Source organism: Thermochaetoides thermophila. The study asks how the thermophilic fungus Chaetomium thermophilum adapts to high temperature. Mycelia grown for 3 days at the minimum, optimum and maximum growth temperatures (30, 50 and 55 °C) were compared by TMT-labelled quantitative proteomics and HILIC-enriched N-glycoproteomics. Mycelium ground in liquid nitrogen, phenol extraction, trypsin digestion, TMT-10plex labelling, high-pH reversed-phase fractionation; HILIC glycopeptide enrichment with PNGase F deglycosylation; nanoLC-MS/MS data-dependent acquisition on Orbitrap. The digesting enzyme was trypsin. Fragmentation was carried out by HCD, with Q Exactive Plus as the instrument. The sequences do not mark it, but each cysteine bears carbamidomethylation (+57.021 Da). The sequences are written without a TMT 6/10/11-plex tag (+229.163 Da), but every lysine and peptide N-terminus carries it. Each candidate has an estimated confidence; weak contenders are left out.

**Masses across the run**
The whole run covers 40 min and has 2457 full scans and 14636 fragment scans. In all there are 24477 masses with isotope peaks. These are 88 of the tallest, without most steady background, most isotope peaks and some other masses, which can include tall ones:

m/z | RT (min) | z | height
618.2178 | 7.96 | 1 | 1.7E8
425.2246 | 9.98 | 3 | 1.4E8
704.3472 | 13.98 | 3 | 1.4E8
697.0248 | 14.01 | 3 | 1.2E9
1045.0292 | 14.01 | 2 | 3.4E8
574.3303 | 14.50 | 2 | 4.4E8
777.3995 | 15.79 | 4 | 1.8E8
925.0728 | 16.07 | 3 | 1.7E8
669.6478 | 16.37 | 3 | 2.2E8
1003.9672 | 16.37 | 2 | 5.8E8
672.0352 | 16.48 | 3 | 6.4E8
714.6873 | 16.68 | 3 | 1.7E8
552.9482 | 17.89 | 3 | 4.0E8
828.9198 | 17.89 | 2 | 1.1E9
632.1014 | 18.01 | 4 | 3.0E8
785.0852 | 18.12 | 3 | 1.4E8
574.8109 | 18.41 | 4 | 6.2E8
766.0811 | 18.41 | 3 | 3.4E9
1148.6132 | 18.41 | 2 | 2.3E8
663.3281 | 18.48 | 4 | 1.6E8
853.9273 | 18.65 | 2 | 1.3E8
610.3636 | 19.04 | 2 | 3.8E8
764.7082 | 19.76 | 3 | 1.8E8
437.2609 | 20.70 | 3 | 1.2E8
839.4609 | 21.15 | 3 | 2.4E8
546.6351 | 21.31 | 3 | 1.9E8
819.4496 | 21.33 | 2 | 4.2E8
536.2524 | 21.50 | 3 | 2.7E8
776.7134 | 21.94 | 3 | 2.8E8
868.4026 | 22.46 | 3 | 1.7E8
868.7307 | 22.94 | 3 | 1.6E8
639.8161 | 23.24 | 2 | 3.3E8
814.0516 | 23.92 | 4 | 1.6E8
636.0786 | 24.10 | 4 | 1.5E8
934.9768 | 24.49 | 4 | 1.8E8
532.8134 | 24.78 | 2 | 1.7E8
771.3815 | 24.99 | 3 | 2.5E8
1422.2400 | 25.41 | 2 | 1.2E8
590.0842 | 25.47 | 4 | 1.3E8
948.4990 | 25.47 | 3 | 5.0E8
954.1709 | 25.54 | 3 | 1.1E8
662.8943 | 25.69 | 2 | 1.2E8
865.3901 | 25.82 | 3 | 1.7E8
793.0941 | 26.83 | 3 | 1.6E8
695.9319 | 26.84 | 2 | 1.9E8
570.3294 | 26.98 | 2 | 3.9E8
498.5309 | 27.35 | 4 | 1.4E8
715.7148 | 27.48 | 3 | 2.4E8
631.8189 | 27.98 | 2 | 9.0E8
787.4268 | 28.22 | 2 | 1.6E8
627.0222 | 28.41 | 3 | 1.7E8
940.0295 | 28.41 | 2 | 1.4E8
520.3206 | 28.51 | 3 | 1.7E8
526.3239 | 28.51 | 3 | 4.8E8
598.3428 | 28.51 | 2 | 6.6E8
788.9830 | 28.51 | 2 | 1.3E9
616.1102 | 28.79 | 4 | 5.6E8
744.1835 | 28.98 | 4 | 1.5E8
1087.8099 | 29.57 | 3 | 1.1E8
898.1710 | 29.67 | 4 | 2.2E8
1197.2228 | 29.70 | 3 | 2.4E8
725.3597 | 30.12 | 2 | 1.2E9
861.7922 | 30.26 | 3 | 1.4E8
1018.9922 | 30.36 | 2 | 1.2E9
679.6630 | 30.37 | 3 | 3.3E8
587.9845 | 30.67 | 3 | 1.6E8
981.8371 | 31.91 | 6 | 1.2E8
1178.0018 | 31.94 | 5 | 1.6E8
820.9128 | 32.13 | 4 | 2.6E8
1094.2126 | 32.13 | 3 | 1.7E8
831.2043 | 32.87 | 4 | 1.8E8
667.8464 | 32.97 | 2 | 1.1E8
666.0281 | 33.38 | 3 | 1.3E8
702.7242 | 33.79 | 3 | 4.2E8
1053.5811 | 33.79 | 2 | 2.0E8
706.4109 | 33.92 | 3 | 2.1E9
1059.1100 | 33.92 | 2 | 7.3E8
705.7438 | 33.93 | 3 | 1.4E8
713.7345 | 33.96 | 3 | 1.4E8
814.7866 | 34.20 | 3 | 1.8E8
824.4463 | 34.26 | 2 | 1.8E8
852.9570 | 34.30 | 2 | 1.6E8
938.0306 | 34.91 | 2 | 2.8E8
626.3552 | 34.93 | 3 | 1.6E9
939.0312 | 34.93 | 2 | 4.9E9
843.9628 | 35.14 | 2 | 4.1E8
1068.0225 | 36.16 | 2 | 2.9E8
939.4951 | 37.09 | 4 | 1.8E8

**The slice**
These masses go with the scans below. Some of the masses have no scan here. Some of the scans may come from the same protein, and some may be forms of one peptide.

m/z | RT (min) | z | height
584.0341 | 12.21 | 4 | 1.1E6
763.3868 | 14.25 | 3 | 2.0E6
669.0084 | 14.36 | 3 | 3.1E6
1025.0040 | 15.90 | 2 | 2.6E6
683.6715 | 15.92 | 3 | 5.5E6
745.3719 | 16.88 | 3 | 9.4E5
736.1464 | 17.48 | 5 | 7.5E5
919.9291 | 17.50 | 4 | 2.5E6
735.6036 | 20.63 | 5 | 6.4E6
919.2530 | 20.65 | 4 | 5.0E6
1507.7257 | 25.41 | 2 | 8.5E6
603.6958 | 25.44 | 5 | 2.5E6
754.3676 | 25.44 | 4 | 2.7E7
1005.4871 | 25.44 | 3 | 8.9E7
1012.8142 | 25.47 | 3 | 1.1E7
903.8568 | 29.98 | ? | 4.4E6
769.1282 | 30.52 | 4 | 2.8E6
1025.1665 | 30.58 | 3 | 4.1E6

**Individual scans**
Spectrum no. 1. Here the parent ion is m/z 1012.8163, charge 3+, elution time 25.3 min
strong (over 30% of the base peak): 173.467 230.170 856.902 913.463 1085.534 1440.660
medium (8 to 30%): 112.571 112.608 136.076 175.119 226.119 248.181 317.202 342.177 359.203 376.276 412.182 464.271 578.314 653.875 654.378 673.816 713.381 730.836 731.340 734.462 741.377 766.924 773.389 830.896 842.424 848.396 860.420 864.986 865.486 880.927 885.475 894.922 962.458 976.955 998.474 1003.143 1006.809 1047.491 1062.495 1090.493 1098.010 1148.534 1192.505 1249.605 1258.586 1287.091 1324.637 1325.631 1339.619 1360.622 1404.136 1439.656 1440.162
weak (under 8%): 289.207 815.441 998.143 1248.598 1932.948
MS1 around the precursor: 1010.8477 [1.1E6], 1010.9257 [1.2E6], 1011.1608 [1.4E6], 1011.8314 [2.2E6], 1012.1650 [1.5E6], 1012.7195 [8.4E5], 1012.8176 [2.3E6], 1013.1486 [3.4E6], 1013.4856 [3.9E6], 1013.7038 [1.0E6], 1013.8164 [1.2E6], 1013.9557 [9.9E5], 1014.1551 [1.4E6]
Peak annotations: none
Sequence: unidentified

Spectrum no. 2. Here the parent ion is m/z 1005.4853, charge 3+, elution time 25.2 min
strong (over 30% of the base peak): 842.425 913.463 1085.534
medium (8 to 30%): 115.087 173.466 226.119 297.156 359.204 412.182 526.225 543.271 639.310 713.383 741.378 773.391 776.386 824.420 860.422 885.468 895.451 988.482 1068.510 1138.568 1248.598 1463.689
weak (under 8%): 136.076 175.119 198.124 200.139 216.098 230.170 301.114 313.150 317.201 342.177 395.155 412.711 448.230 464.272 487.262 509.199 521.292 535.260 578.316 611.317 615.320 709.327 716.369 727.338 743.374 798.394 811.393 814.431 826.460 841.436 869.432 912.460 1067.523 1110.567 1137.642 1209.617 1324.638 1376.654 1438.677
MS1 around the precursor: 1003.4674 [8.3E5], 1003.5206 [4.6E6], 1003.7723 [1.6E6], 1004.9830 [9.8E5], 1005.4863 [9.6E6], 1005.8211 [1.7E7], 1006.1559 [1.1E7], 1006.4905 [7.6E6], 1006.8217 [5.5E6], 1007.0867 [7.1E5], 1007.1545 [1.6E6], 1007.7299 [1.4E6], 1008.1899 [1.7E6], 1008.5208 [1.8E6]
Peak annotations: 136.076 Y immonium; 175.119 y(1); 198.124 int PQ-CO; 216.098 int SQ; 226.119 int PQ; 230.170 tag ion; 297.156 int APQ; 301.114 int ADN; 313.150 int PQS; 317.201 b(1); 342.177 y(3)-NH3; 359.204 y(3); 412.182 int PQAD; 464.272 b(2); 487.262 y(4); 521.292 b(3); 526.225 int PQADN; 543.271 y(10)^2; 578.316 b(4); 615.320 y(5); 639.310 int PQADNL; 713.383 a(5); 716.369 y(6); 741.378 b(5); 773.391 y(7); 814.431 a(6); 824.420 b(6)-H2O; 842.425 b(6); 860.422 y(8); 885.468 a(7); 895.451 b(7)-H2O; 913.463 b(7); 988.482 y(9); 1067.523 y(10)-H2O; 1068.510 y(10)-NH3; 1085.534 y(10); 1138.568 b(9); 1209.617 b(10); 1248.598 y(11); 1324.638 b(11); 1376.654 y(12); 1438.677 b(12); 1463.689 y(13)
Sequence: SFGGYTAPQADNLSQYPQSGTQQPSR
Estimated probability: 0.99

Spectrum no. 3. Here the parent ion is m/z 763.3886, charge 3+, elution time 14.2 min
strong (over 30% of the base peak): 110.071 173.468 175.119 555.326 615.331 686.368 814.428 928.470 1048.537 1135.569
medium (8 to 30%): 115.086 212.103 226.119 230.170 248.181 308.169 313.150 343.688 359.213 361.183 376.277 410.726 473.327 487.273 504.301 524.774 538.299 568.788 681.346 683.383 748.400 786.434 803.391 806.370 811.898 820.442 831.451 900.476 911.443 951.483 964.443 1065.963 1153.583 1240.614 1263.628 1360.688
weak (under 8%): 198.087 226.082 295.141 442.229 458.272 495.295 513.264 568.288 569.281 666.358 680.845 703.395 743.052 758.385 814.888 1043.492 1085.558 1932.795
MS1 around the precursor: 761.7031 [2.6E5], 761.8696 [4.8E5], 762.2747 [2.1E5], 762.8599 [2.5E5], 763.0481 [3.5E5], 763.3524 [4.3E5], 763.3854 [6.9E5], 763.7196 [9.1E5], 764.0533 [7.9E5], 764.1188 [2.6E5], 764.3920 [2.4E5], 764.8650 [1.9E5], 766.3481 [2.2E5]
Peak annotations: 110.071 H immonium; 175.119 y(1); 212.103 int NP; 226.119 int PQ; 230.170 tag ion; 295.141 int PQS-H2O; 313.150 int PQS; 359.213 b(1); 410.726 y(7)^2; 458.272 y(4); 487.273 b(2); 524.774 y(9)^2; 538.299 y(5)-NH3; 555.326 y(5); 568.288 y(10)^2; 568.788 y(10)^2 iso1; 615.331 b(3); 666.358 y(6)-NH3; 680.845 y(12)^2; 681.346 y(12)^2 iso1; 683.383 y(6); 686.368 b(4); 786.434 a(5); 803.391 b(12)^2; 814.428 b(5); 820.442 y(7); 900.476 a(6); 911.443 b(6)-NH3; 928.470 b(6); 951.483 y(8); 1048.537 y(9); 1135.569 y(10); 1153.583 b(8); 1240.614 b(9); 1263.628 y(11); 1360.688 y(12)
Sequence: EQQAQNPQSPMHQPPSVR
Estimated probability: 0.99

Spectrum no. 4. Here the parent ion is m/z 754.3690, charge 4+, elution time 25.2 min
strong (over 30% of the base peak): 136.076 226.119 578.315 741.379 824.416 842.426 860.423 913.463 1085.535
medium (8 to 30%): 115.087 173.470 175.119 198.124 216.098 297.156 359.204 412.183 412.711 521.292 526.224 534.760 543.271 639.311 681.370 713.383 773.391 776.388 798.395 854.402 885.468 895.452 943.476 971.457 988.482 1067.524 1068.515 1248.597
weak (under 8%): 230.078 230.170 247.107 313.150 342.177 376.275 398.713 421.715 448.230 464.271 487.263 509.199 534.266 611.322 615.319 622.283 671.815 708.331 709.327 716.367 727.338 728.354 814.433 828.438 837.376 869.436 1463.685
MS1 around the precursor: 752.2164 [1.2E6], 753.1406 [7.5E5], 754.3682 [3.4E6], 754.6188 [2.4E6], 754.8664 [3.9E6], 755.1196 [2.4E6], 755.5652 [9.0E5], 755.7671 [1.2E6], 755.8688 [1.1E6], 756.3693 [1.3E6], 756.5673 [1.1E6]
Same neutral mass as scan 2, in a different charge state and at about the same time. Recurring here: scan 2's y(6), y(7), y(8), y(9), y(10), y(10)^2, y(11) and y(13).
Peak annotations: 136.076 Y immonium; 175.119 y(1); 198.124 int PQ-CO; 216.098 int SQ; 226.119 int PQ; 230.078 int DN; 230.170 tag ion; 297.156 int APQ; 313.150 int PQS; 342.177 y(3)-NH3; 359.204 y(3); 412.183 int PQAD; 464.271 b(2); 487.263 y(4); 521.292 b(3); 526.224 int PQADN; 534.266 y(10)-H2O^2; 534.760 y(10)-NH3^2; 543.271 y(10)^2; 578.315 b(4); 615.319 y(5); 639.311 int PQADNL; 713.383 a(5); 716.367 y(6); 741.379 b(5); 773.391 y(7); 814.433 a(6); 824.416 b(6)-H2O; 842.426 b(6); 860.423 y(8); 885.468 a(7); 895.452 b(7)-H2O; 913.463 b(7); 971.457 y(9)-NH3; 988.482 y(9); 1067.524 y(10)-H2O; 1068.515 y(10)-NH3; 1085.535 y(10); 1248.597 y(11); 1463.685 y(13)
Sequence: SFGGYTAPQADNLSQYPQSGTQQPSR
Estimated probability: 0.99

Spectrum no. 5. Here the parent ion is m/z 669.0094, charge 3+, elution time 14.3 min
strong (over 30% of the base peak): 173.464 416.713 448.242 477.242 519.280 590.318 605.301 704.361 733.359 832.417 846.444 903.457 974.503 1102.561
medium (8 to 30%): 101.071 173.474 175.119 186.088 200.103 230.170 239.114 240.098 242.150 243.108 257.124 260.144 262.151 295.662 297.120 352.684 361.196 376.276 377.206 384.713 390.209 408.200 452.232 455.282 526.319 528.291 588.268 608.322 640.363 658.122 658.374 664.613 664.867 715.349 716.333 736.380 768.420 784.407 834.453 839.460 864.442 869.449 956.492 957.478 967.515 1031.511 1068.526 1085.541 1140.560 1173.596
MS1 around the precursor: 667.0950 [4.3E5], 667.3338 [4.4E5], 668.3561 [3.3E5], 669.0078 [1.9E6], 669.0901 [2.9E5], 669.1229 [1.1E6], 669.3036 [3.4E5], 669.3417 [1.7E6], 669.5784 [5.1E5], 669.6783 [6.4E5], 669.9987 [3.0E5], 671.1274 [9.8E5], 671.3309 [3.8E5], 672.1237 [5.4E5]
Peak annotations: 101.071 Q immonium; 175.119 y(1); 186.088 int AN; 200.103 int QA; 230.170 tag ion; 242.150 int QL; 243.108 int NQ; 257.124 int QQ; 262.151 y(2); 377.206 b(1); 390.209 y(3); 448.242 b(2); 455.282 b(3)-CH4SO; 477.242 y(4); 519.280 b(3); 526.319 b(4)-CH4SO; 588.268 y(5)-NH3; 590.318 b(4); 605.301 y(5); 640.363 b(5)-CH4SO; 704.361 b(5); 715.349 y(6)-H2O; 716.333 y(6)-NH3; 733.359 y(6); 768.420 b(6)-CH4SO; 832.417 b(6); 839.460 b(7)-CH4SO; 846.444 y(7); 903.457 b(7); 956.492 y(8)-H2O; 957.478 y(8)-NH3; 967.515 b(8)-CH4SO; 974.503 y(8); 1031.511 b(8); 1085.541 y(9)-NH3; 1102.561 y(9); 1173.596 y(10)
Sequence: M[Oxidation]AAANQAQQLQQSQSR
Estimated probability: 0.99

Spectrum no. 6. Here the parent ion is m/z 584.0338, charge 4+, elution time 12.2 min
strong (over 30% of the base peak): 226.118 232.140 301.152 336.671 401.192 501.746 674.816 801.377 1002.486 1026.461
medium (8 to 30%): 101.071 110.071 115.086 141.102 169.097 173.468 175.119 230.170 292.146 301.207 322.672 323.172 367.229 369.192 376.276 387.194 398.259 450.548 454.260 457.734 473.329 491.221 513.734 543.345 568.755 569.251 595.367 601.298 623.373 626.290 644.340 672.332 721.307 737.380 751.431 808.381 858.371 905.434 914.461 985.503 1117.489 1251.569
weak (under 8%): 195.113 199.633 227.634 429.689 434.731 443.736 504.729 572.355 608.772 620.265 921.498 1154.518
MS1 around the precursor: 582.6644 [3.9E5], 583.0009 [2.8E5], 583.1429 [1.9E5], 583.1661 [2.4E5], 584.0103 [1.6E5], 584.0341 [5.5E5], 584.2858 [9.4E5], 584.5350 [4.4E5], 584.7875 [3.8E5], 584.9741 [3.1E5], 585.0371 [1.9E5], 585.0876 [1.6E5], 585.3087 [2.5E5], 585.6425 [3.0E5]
Peak annotations: 101.071 Q immonium; 110.071 H immonium; 141.102 int AP-CO; 169.097 int AP; 175.119 y(1); 195.113 int PP; 226.118 int PQ; 227.634 b(2)^2; 230.170 tag ion; 232.140 y(2); 292.146 b(3)-H2O^2; 301.152 b(3)^2; 323.172 int PPQ; 336.671 b(4)^2; 367.229 b(1); 401.192 b(5)^2; 429.689 y(8)^2; 454.260 b(2); 457.734 b(6)^2; 491.221 y(5); 504.729 y(10)-H2O^2; 513.734 y(10)^2; 568.755 y(11)-H2O^2; 569.251 y(11)-NH3^2; 601.298 b(3); 620.265 y(6); 626.290 y(12)^2; 644.340 a(4); 672.332 b(4); 674.816 y(13)^2; 721.307 y(7); 737.380 b(5)-CH4SO; 801.377 b(5); 858.371 y(8); 914.461 b(6); 921.498 b(7)-CH4SO; 985.503 b(7); 1026.461 y(10); 1154.518 y(11); 1251.569 y(12)
Sequence: HSM[Oxidation]AEIAPPQPAHTEGSDGR
Estimated probability: 0.99

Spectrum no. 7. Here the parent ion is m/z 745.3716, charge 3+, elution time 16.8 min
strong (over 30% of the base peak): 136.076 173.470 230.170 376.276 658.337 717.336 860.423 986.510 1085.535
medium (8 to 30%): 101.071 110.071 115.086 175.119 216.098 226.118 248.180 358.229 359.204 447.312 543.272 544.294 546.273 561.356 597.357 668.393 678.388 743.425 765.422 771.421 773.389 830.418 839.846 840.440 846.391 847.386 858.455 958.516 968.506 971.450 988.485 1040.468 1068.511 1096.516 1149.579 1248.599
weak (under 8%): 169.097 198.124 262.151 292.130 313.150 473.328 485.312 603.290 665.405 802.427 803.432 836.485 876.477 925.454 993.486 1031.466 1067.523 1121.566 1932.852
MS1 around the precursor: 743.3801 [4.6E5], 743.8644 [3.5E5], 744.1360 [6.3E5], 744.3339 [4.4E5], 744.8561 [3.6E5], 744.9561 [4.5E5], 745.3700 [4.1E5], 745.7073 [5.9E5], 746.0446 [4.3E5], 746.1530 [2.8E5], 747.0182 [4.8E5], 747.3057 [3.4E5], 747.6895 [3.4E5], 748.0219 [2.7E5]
Relative to scan 2, the neutral mass is about 780.34 Da lighter. Recurring here: scan 2's y(1), y(3), y(7), y(8), y(9), y(10), y(10)^2 and y(11). Moved by the same mass: scan 2's b(9) to 358.229 (b(1) here), b(11) to 544.294 (b(3) here), b(12) to 658.337 (b(4) here).
Peak annotations: 101.071 Q immonium; 136.076 Y immonium; 175.119 y(1); 198.124 int PQ-CO; 216.098 int SQ; 226.118 int PQ; 230.170 tag ion; 262.151 y(2); 292.130 int QY; 313.150 int PQS; 358.229 b(1); 359.204 y(3); 543.272 y(10)^2; 544.294 b(3); 658.337 b(4); 743.425 a(5); 771.421 b(5); 773.389 y(7); 840.440 b(6)-H2O; 858.455 b(6); 860.423 y(8); 958.516 a(7); 968.506 b(7)-H2O; 971.450 y(9)-NH3; 986.510 b(7); 988.485 y(9); 1067.523 y(10)-H2O; 1068.511 y(10)-NH3; 1085.535 y(10); 1149.579 b(8); 1248.599 y(11)
Sequence: QADNLSQYPQSGTQQPSR
Estimated probability: 0.99

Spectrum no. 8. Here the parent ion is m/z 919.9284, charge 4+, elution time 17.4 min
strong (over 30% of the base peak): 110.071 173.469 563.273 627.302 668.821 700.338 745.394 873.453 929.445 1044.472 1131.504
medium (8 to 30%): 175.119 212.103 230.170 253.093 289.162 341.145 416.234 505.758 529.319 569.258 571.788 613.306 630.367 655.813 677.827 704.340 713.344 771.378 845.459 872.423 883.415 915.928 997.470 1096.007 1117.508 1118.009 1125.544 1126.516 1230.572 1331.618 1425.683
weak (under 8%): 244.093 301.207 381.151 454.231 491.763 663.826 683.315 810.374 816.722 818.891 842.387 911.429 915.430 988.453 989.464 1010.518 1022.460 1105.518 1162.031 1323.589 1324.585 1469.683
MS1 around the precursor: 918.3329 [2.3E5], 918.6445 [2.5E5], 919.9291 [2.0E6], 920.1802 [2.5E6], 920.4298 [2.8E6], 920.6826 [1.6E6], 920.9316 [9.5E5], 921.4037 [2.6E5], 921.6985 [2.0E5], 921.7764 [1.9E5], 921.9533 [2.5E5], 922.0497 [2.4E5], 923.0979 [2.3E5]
Peak annotations: 110.071 H immonium; 175.119 y(1); 212.103 int PN; 230.170 tag ion; 244.093 int DQ; 253.093 int HD; 289.162 y(2); 301.207 b(1); 341.145 int PNE; 381.151 int DQH; 416.234 b(2); 454.231 int PNEL; 505.758 b(7)^2; 529.319 b(3); 563.273 b(8)^2; 569.258 int PNELD; 627.302 b(9)^2; 630.367 b(4); 668.821 b(10)-H2O^2; 677.827 b(10)^2; 683.315 y(6)-NH3; 700.338 y(6); 704.340 b(11)-H2O^2; 713.344 b(11)^2; 745.394 b(5); 771.378 y(7); 810.374 b(13)-NH3^2; 818.891 b(13)^2; 842.387 y(16)^2; 845.459 a(6); 872.423 y(8); 873.453 b(6); 883.415 b(14)^2; 911.429 y(9)-H2O; 915.430 precursor-H2O^4; 929.445 y(9); 997.470 b(16)^2; 1010.518 b(7); 1044.472 y(10); 1096.007 b(18)-H2O^2; 1117.508 y(21)-H2O^2; 1118.009 y(21)-NH3^2; 1125.544 b(8); 1126.516 y(21)^2; 1131.504 y(11); 1162.031 y(22)^2; 1230.572 y(12); 1331.618 y(13); 1425.683 b(11)
Sequence: ADITDQHDQTAPNELDQSHTVSN[Deamidated]GTAPANENR
Estimated probability: 0.99

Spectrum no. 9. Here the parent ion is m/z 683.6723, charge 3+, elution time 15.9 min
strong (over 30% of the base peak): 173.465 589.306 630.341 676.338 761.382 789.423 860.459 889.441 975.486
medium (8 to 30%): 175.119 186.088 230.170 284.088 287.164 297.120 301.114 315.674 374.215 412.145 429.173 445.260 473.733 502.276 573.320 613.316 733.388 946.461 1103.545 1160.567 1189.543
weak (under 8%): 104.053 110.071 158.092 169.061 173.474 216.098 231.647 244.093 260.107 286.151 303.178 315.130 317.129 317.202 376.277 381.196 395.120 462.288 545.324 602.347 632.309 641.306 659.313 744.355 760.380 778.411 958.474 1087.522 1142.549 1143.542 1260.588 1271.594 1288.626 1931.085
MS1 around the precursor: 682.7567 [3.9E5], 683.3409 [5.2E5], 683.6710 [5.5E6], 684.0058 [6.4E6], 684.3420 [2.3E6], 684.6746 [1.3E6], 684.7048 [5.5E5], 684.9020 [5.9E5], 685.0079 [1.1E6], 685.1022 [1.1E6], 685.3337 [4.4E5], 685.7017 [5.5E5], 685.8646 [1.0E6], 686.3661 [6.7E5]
Peak annotations: 104.053 M immonium; 158.092 y(1)-NH3; 175.119 y(1); 186.088 int QG; 216.098 int SQ; 230.170 tag ion; 244.093 int QD; 260.107 int MQ; 286.151 y(2)-NH3; 301.114 int GQD; 303.178 y(2); 315.130 int QDA; 317.129 int QGM; 317.202 b(1); 374.215 y(3); 429.173 int QGQD; 445.260 b(2); 502.276 y(4); 545.324 a(3); 573.320 b(3); 589.306 y(5); 602.347 a(4); 613.316 b(4)-NH3; 630.341 b(4); 659.313 y(6)-NH3; 676.338 y(6); 733.388 a(5); 744.355 b(5)-NH3; 761.382 b(5); 789.423 y(7); 860.459 y(8); 889.441 b(6); 946.461 b(7); 975.486 y(9); 1103.545 y(10); 1142.549 y(11)-H2O; 1143.542 y(11)-NH3; 1160.567 y(11); 1189.543 b(9); 1260.588 b(10); 1271.594 y(12)-NH3; 1288.626 y(12)
Sequence: SQQGMQGQDALSSQAQR
Estimated probability: 0.99

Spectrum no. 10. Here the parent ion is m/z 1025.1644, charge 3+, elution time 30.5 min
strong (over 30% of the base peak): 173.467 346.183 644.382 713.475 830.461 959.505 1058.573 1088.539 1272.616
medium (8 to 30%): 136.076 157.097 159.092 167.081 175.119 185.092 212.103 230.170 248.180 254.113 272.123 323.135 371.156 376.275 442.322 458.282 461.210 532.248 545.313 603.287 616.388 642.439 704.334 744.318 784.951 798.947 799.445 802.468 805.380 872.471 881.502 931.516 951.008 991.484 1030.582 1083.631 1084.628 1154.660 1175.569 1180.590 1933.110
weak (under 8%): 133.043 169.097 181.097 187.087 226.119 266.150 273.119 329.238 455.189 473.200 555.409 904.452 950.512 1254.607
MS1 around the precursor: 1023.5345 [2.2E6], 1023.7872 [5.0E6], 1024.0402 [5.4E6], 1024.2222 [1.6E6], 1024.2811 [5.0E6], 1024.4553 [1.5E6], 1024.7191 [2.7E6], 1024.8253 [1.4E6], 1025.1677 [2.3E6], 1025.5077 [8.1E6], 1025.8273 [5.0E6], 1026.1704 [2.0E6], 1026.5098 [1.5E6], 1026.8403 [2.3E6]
Peak annotations: 157.097 int PS-CO; 159.092 W immonium; 167.081 int PS-H2O; 175.119 y(1); 185.092 int PS; 212.103 int NP; 230.170 tag ion; 254.113 int PSS-H2O; 272.123 int PSS; 346.183 y(3); 458.282 b(2); 461.210 y(4); 473.200 int PSSSN; 532.248 y(5); 545.313 b(3); 603.287 y(6); 616.388 a(4); 644.382 b(4); 704.334 y(7); 802.468 a(5); 805.380 y(8); 830.461 b(5); 904.452 y(9); 931.516 a(6); 959.505 b(6); 991.484 y(10); 1030.582 a(7); 1058.573 b(7); 1088.539 y(11); 1175.569 y(12); 1254.607 y(13)-H2O; 1272.616 y(13)
Sequence: DLSVWEVPSSPSSSNPSPSVTTAAN[Deamidated]GNR
Estimated probability: 0.98

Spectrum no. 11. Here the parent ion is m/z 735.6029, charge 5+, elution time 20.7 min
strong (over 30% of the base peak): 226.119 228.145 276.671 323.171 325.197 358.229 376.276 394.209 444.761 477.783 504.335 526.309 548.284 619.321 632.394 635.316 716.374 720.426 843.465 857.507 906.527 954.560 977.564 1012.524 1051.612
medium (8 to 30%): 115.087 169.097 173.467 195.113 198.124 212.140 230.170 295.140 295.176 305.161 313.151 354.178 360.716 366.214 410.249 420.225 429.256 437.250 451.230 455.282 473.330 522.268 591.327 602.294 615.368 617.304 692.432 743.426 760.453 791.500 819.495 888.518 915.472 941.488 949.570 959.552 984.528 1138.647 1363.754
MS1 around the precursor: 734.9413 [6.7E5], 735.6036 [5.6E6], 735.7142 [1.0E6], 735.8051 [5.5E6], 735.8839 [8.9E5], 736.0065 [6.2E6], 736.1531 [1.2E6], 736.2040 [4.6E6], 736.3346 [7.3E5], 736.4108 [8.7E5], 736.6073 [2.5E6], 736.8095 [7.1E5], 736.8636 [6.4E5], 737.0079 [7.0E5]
Peak annotations: 169.097 int PA; 195.113 int PP; 198.124 int PQ-CO; 226.119 int PQ; 230.170 tag ion; 295.140 int PQS-H2O; 313.151 int PQS; 323.171 int PPQ; 354.178 int PQQ; 358.229 b(2); 376.276 y(1); 394.209 int QAPP; 420.225 int PPPQ; 429.256 y(5)^2; 451.230 int PPQQ; 455.282 b(3); 477.783 y(6)^2; 504.335 y(2); 522.268 int PPQQA; 526.309 y(7)^2; 548.284 int PPPQQ; 615.368 y(3)-NH3; 619.321 int PPPQQA; 632.394 y(3); 635.316 int PPQPQS; 692.432 a(6); 720.426 b(6); 743.426 y(4)-NH3; 760.453 y(4); 791.500 a(7); 819.495 b(7); 843.465 y(13)^2; 857.507 y(5); 888.518 b(8)-H2O; 906.527 b(8); 949.570 a(9); 954.560 y(6); 959.552 b(9)-H2O; 977.564 b(9); 1051.612 y(7); 1138.647 y(8); 1363.754 y(10)
Sequence: AGPPPAVSAPPPQQAPPQAPPQPQSPPPQQQK
Estimated probability: 0.99

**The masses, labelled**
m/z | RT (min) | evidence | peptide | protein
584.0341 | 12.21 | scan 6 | HSM[Oxidation]AEIAPPQPAHTEGSDGR | non-specific serine/threonine protein kinase (G0SA62)
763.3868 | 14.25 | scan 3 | EQQAQNPQSPMHQPPSVR | non-specific serine/threonine protein kinase (G0SA62)
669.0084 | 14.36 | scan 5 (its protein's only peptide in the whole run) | M[Oxidation]AAANQAQQLQQSQSR | VPS13 (rests on one peptide)
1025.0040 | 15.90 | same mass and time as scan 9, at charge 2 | SQQGMQGQDALSSQAQR | RNA polymerase II degradation factor 1 (G0S6P4)
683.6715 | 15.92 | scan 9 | SQQGMQGQDALSSQAQR | RNA polymerase II degradation factor 1 (G0S6P4)
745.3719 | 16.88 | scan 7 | QADNLSQYPQSGTQQPSR | RNA polymerase II degradation factor 1 (G0S6P4)
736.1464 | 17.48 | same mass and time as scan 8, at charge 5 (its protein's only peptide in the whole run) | ADITDQHDQTAPNELDQSHTVSN[Deamidated]GTAPANENR | MADS-box domain-containing protein (G0S1A1) (rests on one peptide)
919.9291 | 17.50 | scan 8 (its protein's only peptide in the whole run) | ADITDQHDQTAPNELDQSHTVSN[Deamidated]GTAPANENR | MADS-box domain-containing protein (G0S1A1) (rests on one peptide)
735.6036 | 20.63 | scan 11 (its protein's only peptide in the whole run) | AGPPPAVSAPPPQQAPPQAPPQPQSPPPQQQK | Protein transport protein SEC31 (G0RZE3) (rests on one peptide)
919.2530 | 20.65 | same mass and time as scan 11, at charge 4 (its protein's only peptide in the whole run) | AGPPPAVSAPPPQQAPPQAPPQPQSPPPQQQK | Protein transport protein SEC31 (G0RZE3) (rests on one peptide)
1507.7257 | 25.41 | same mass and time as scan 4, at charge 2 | SFGGYTAPQADNLSQYPQSGTQQPSR | RNA polymerase II degradation factor 1 (G0S6P4)
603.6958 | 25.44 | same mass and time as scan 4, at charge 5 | SFGGYTAPQADNLSQYPQSGTQQPSR | RNA polymerase II degradation factor 1 (G0S6P4)
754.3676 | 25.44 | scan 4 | SFGGYTAPQADNLSQYPQSGTQQPSR | RNA polymerase II degradation factor 1 (G0S6P4)
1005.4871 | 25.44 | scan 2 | SFGGYTAPQADNLSQYPQSGTQQPSR | RNA polymerase II degradation factor 1 (G0S6P4)
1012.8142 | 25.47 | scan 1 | unassigned | -
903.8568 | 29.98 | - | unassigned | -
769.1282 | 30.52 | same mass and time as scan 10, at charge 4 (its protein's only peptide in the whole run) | DLSVWEVPSSPSSSNPSPSVTTAAN[Deamidated]GNR | Threonylcarbamoyl-AMP synthase (G0SCG4) (rests on one peptide)
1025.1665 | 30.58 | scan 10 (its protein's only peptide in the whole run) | DLSVWEVPSSPSSSNPSPSVTTAAN[Deamidated]GNR | Threonylcarbamoyl-AMP synthase (G0SCG4) (rests on one peptide)

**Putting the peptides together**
- Scans 2, 4, 7 and 9: 3 peptides of RNA polymerase II degradation factor 1 (CTHT_0035110, G0S6P4, Chaetomium thermophilum). These scans cover residues 631-673 of its 955 residues.
- Scans 3 and 6: 2 peptides of non-specific serine/threonine protein kinase (CTHT_0041130, G0SA62, Chaetomium thermophilum). These scans cover residues 553-572 and 672-689 of its 853 residues.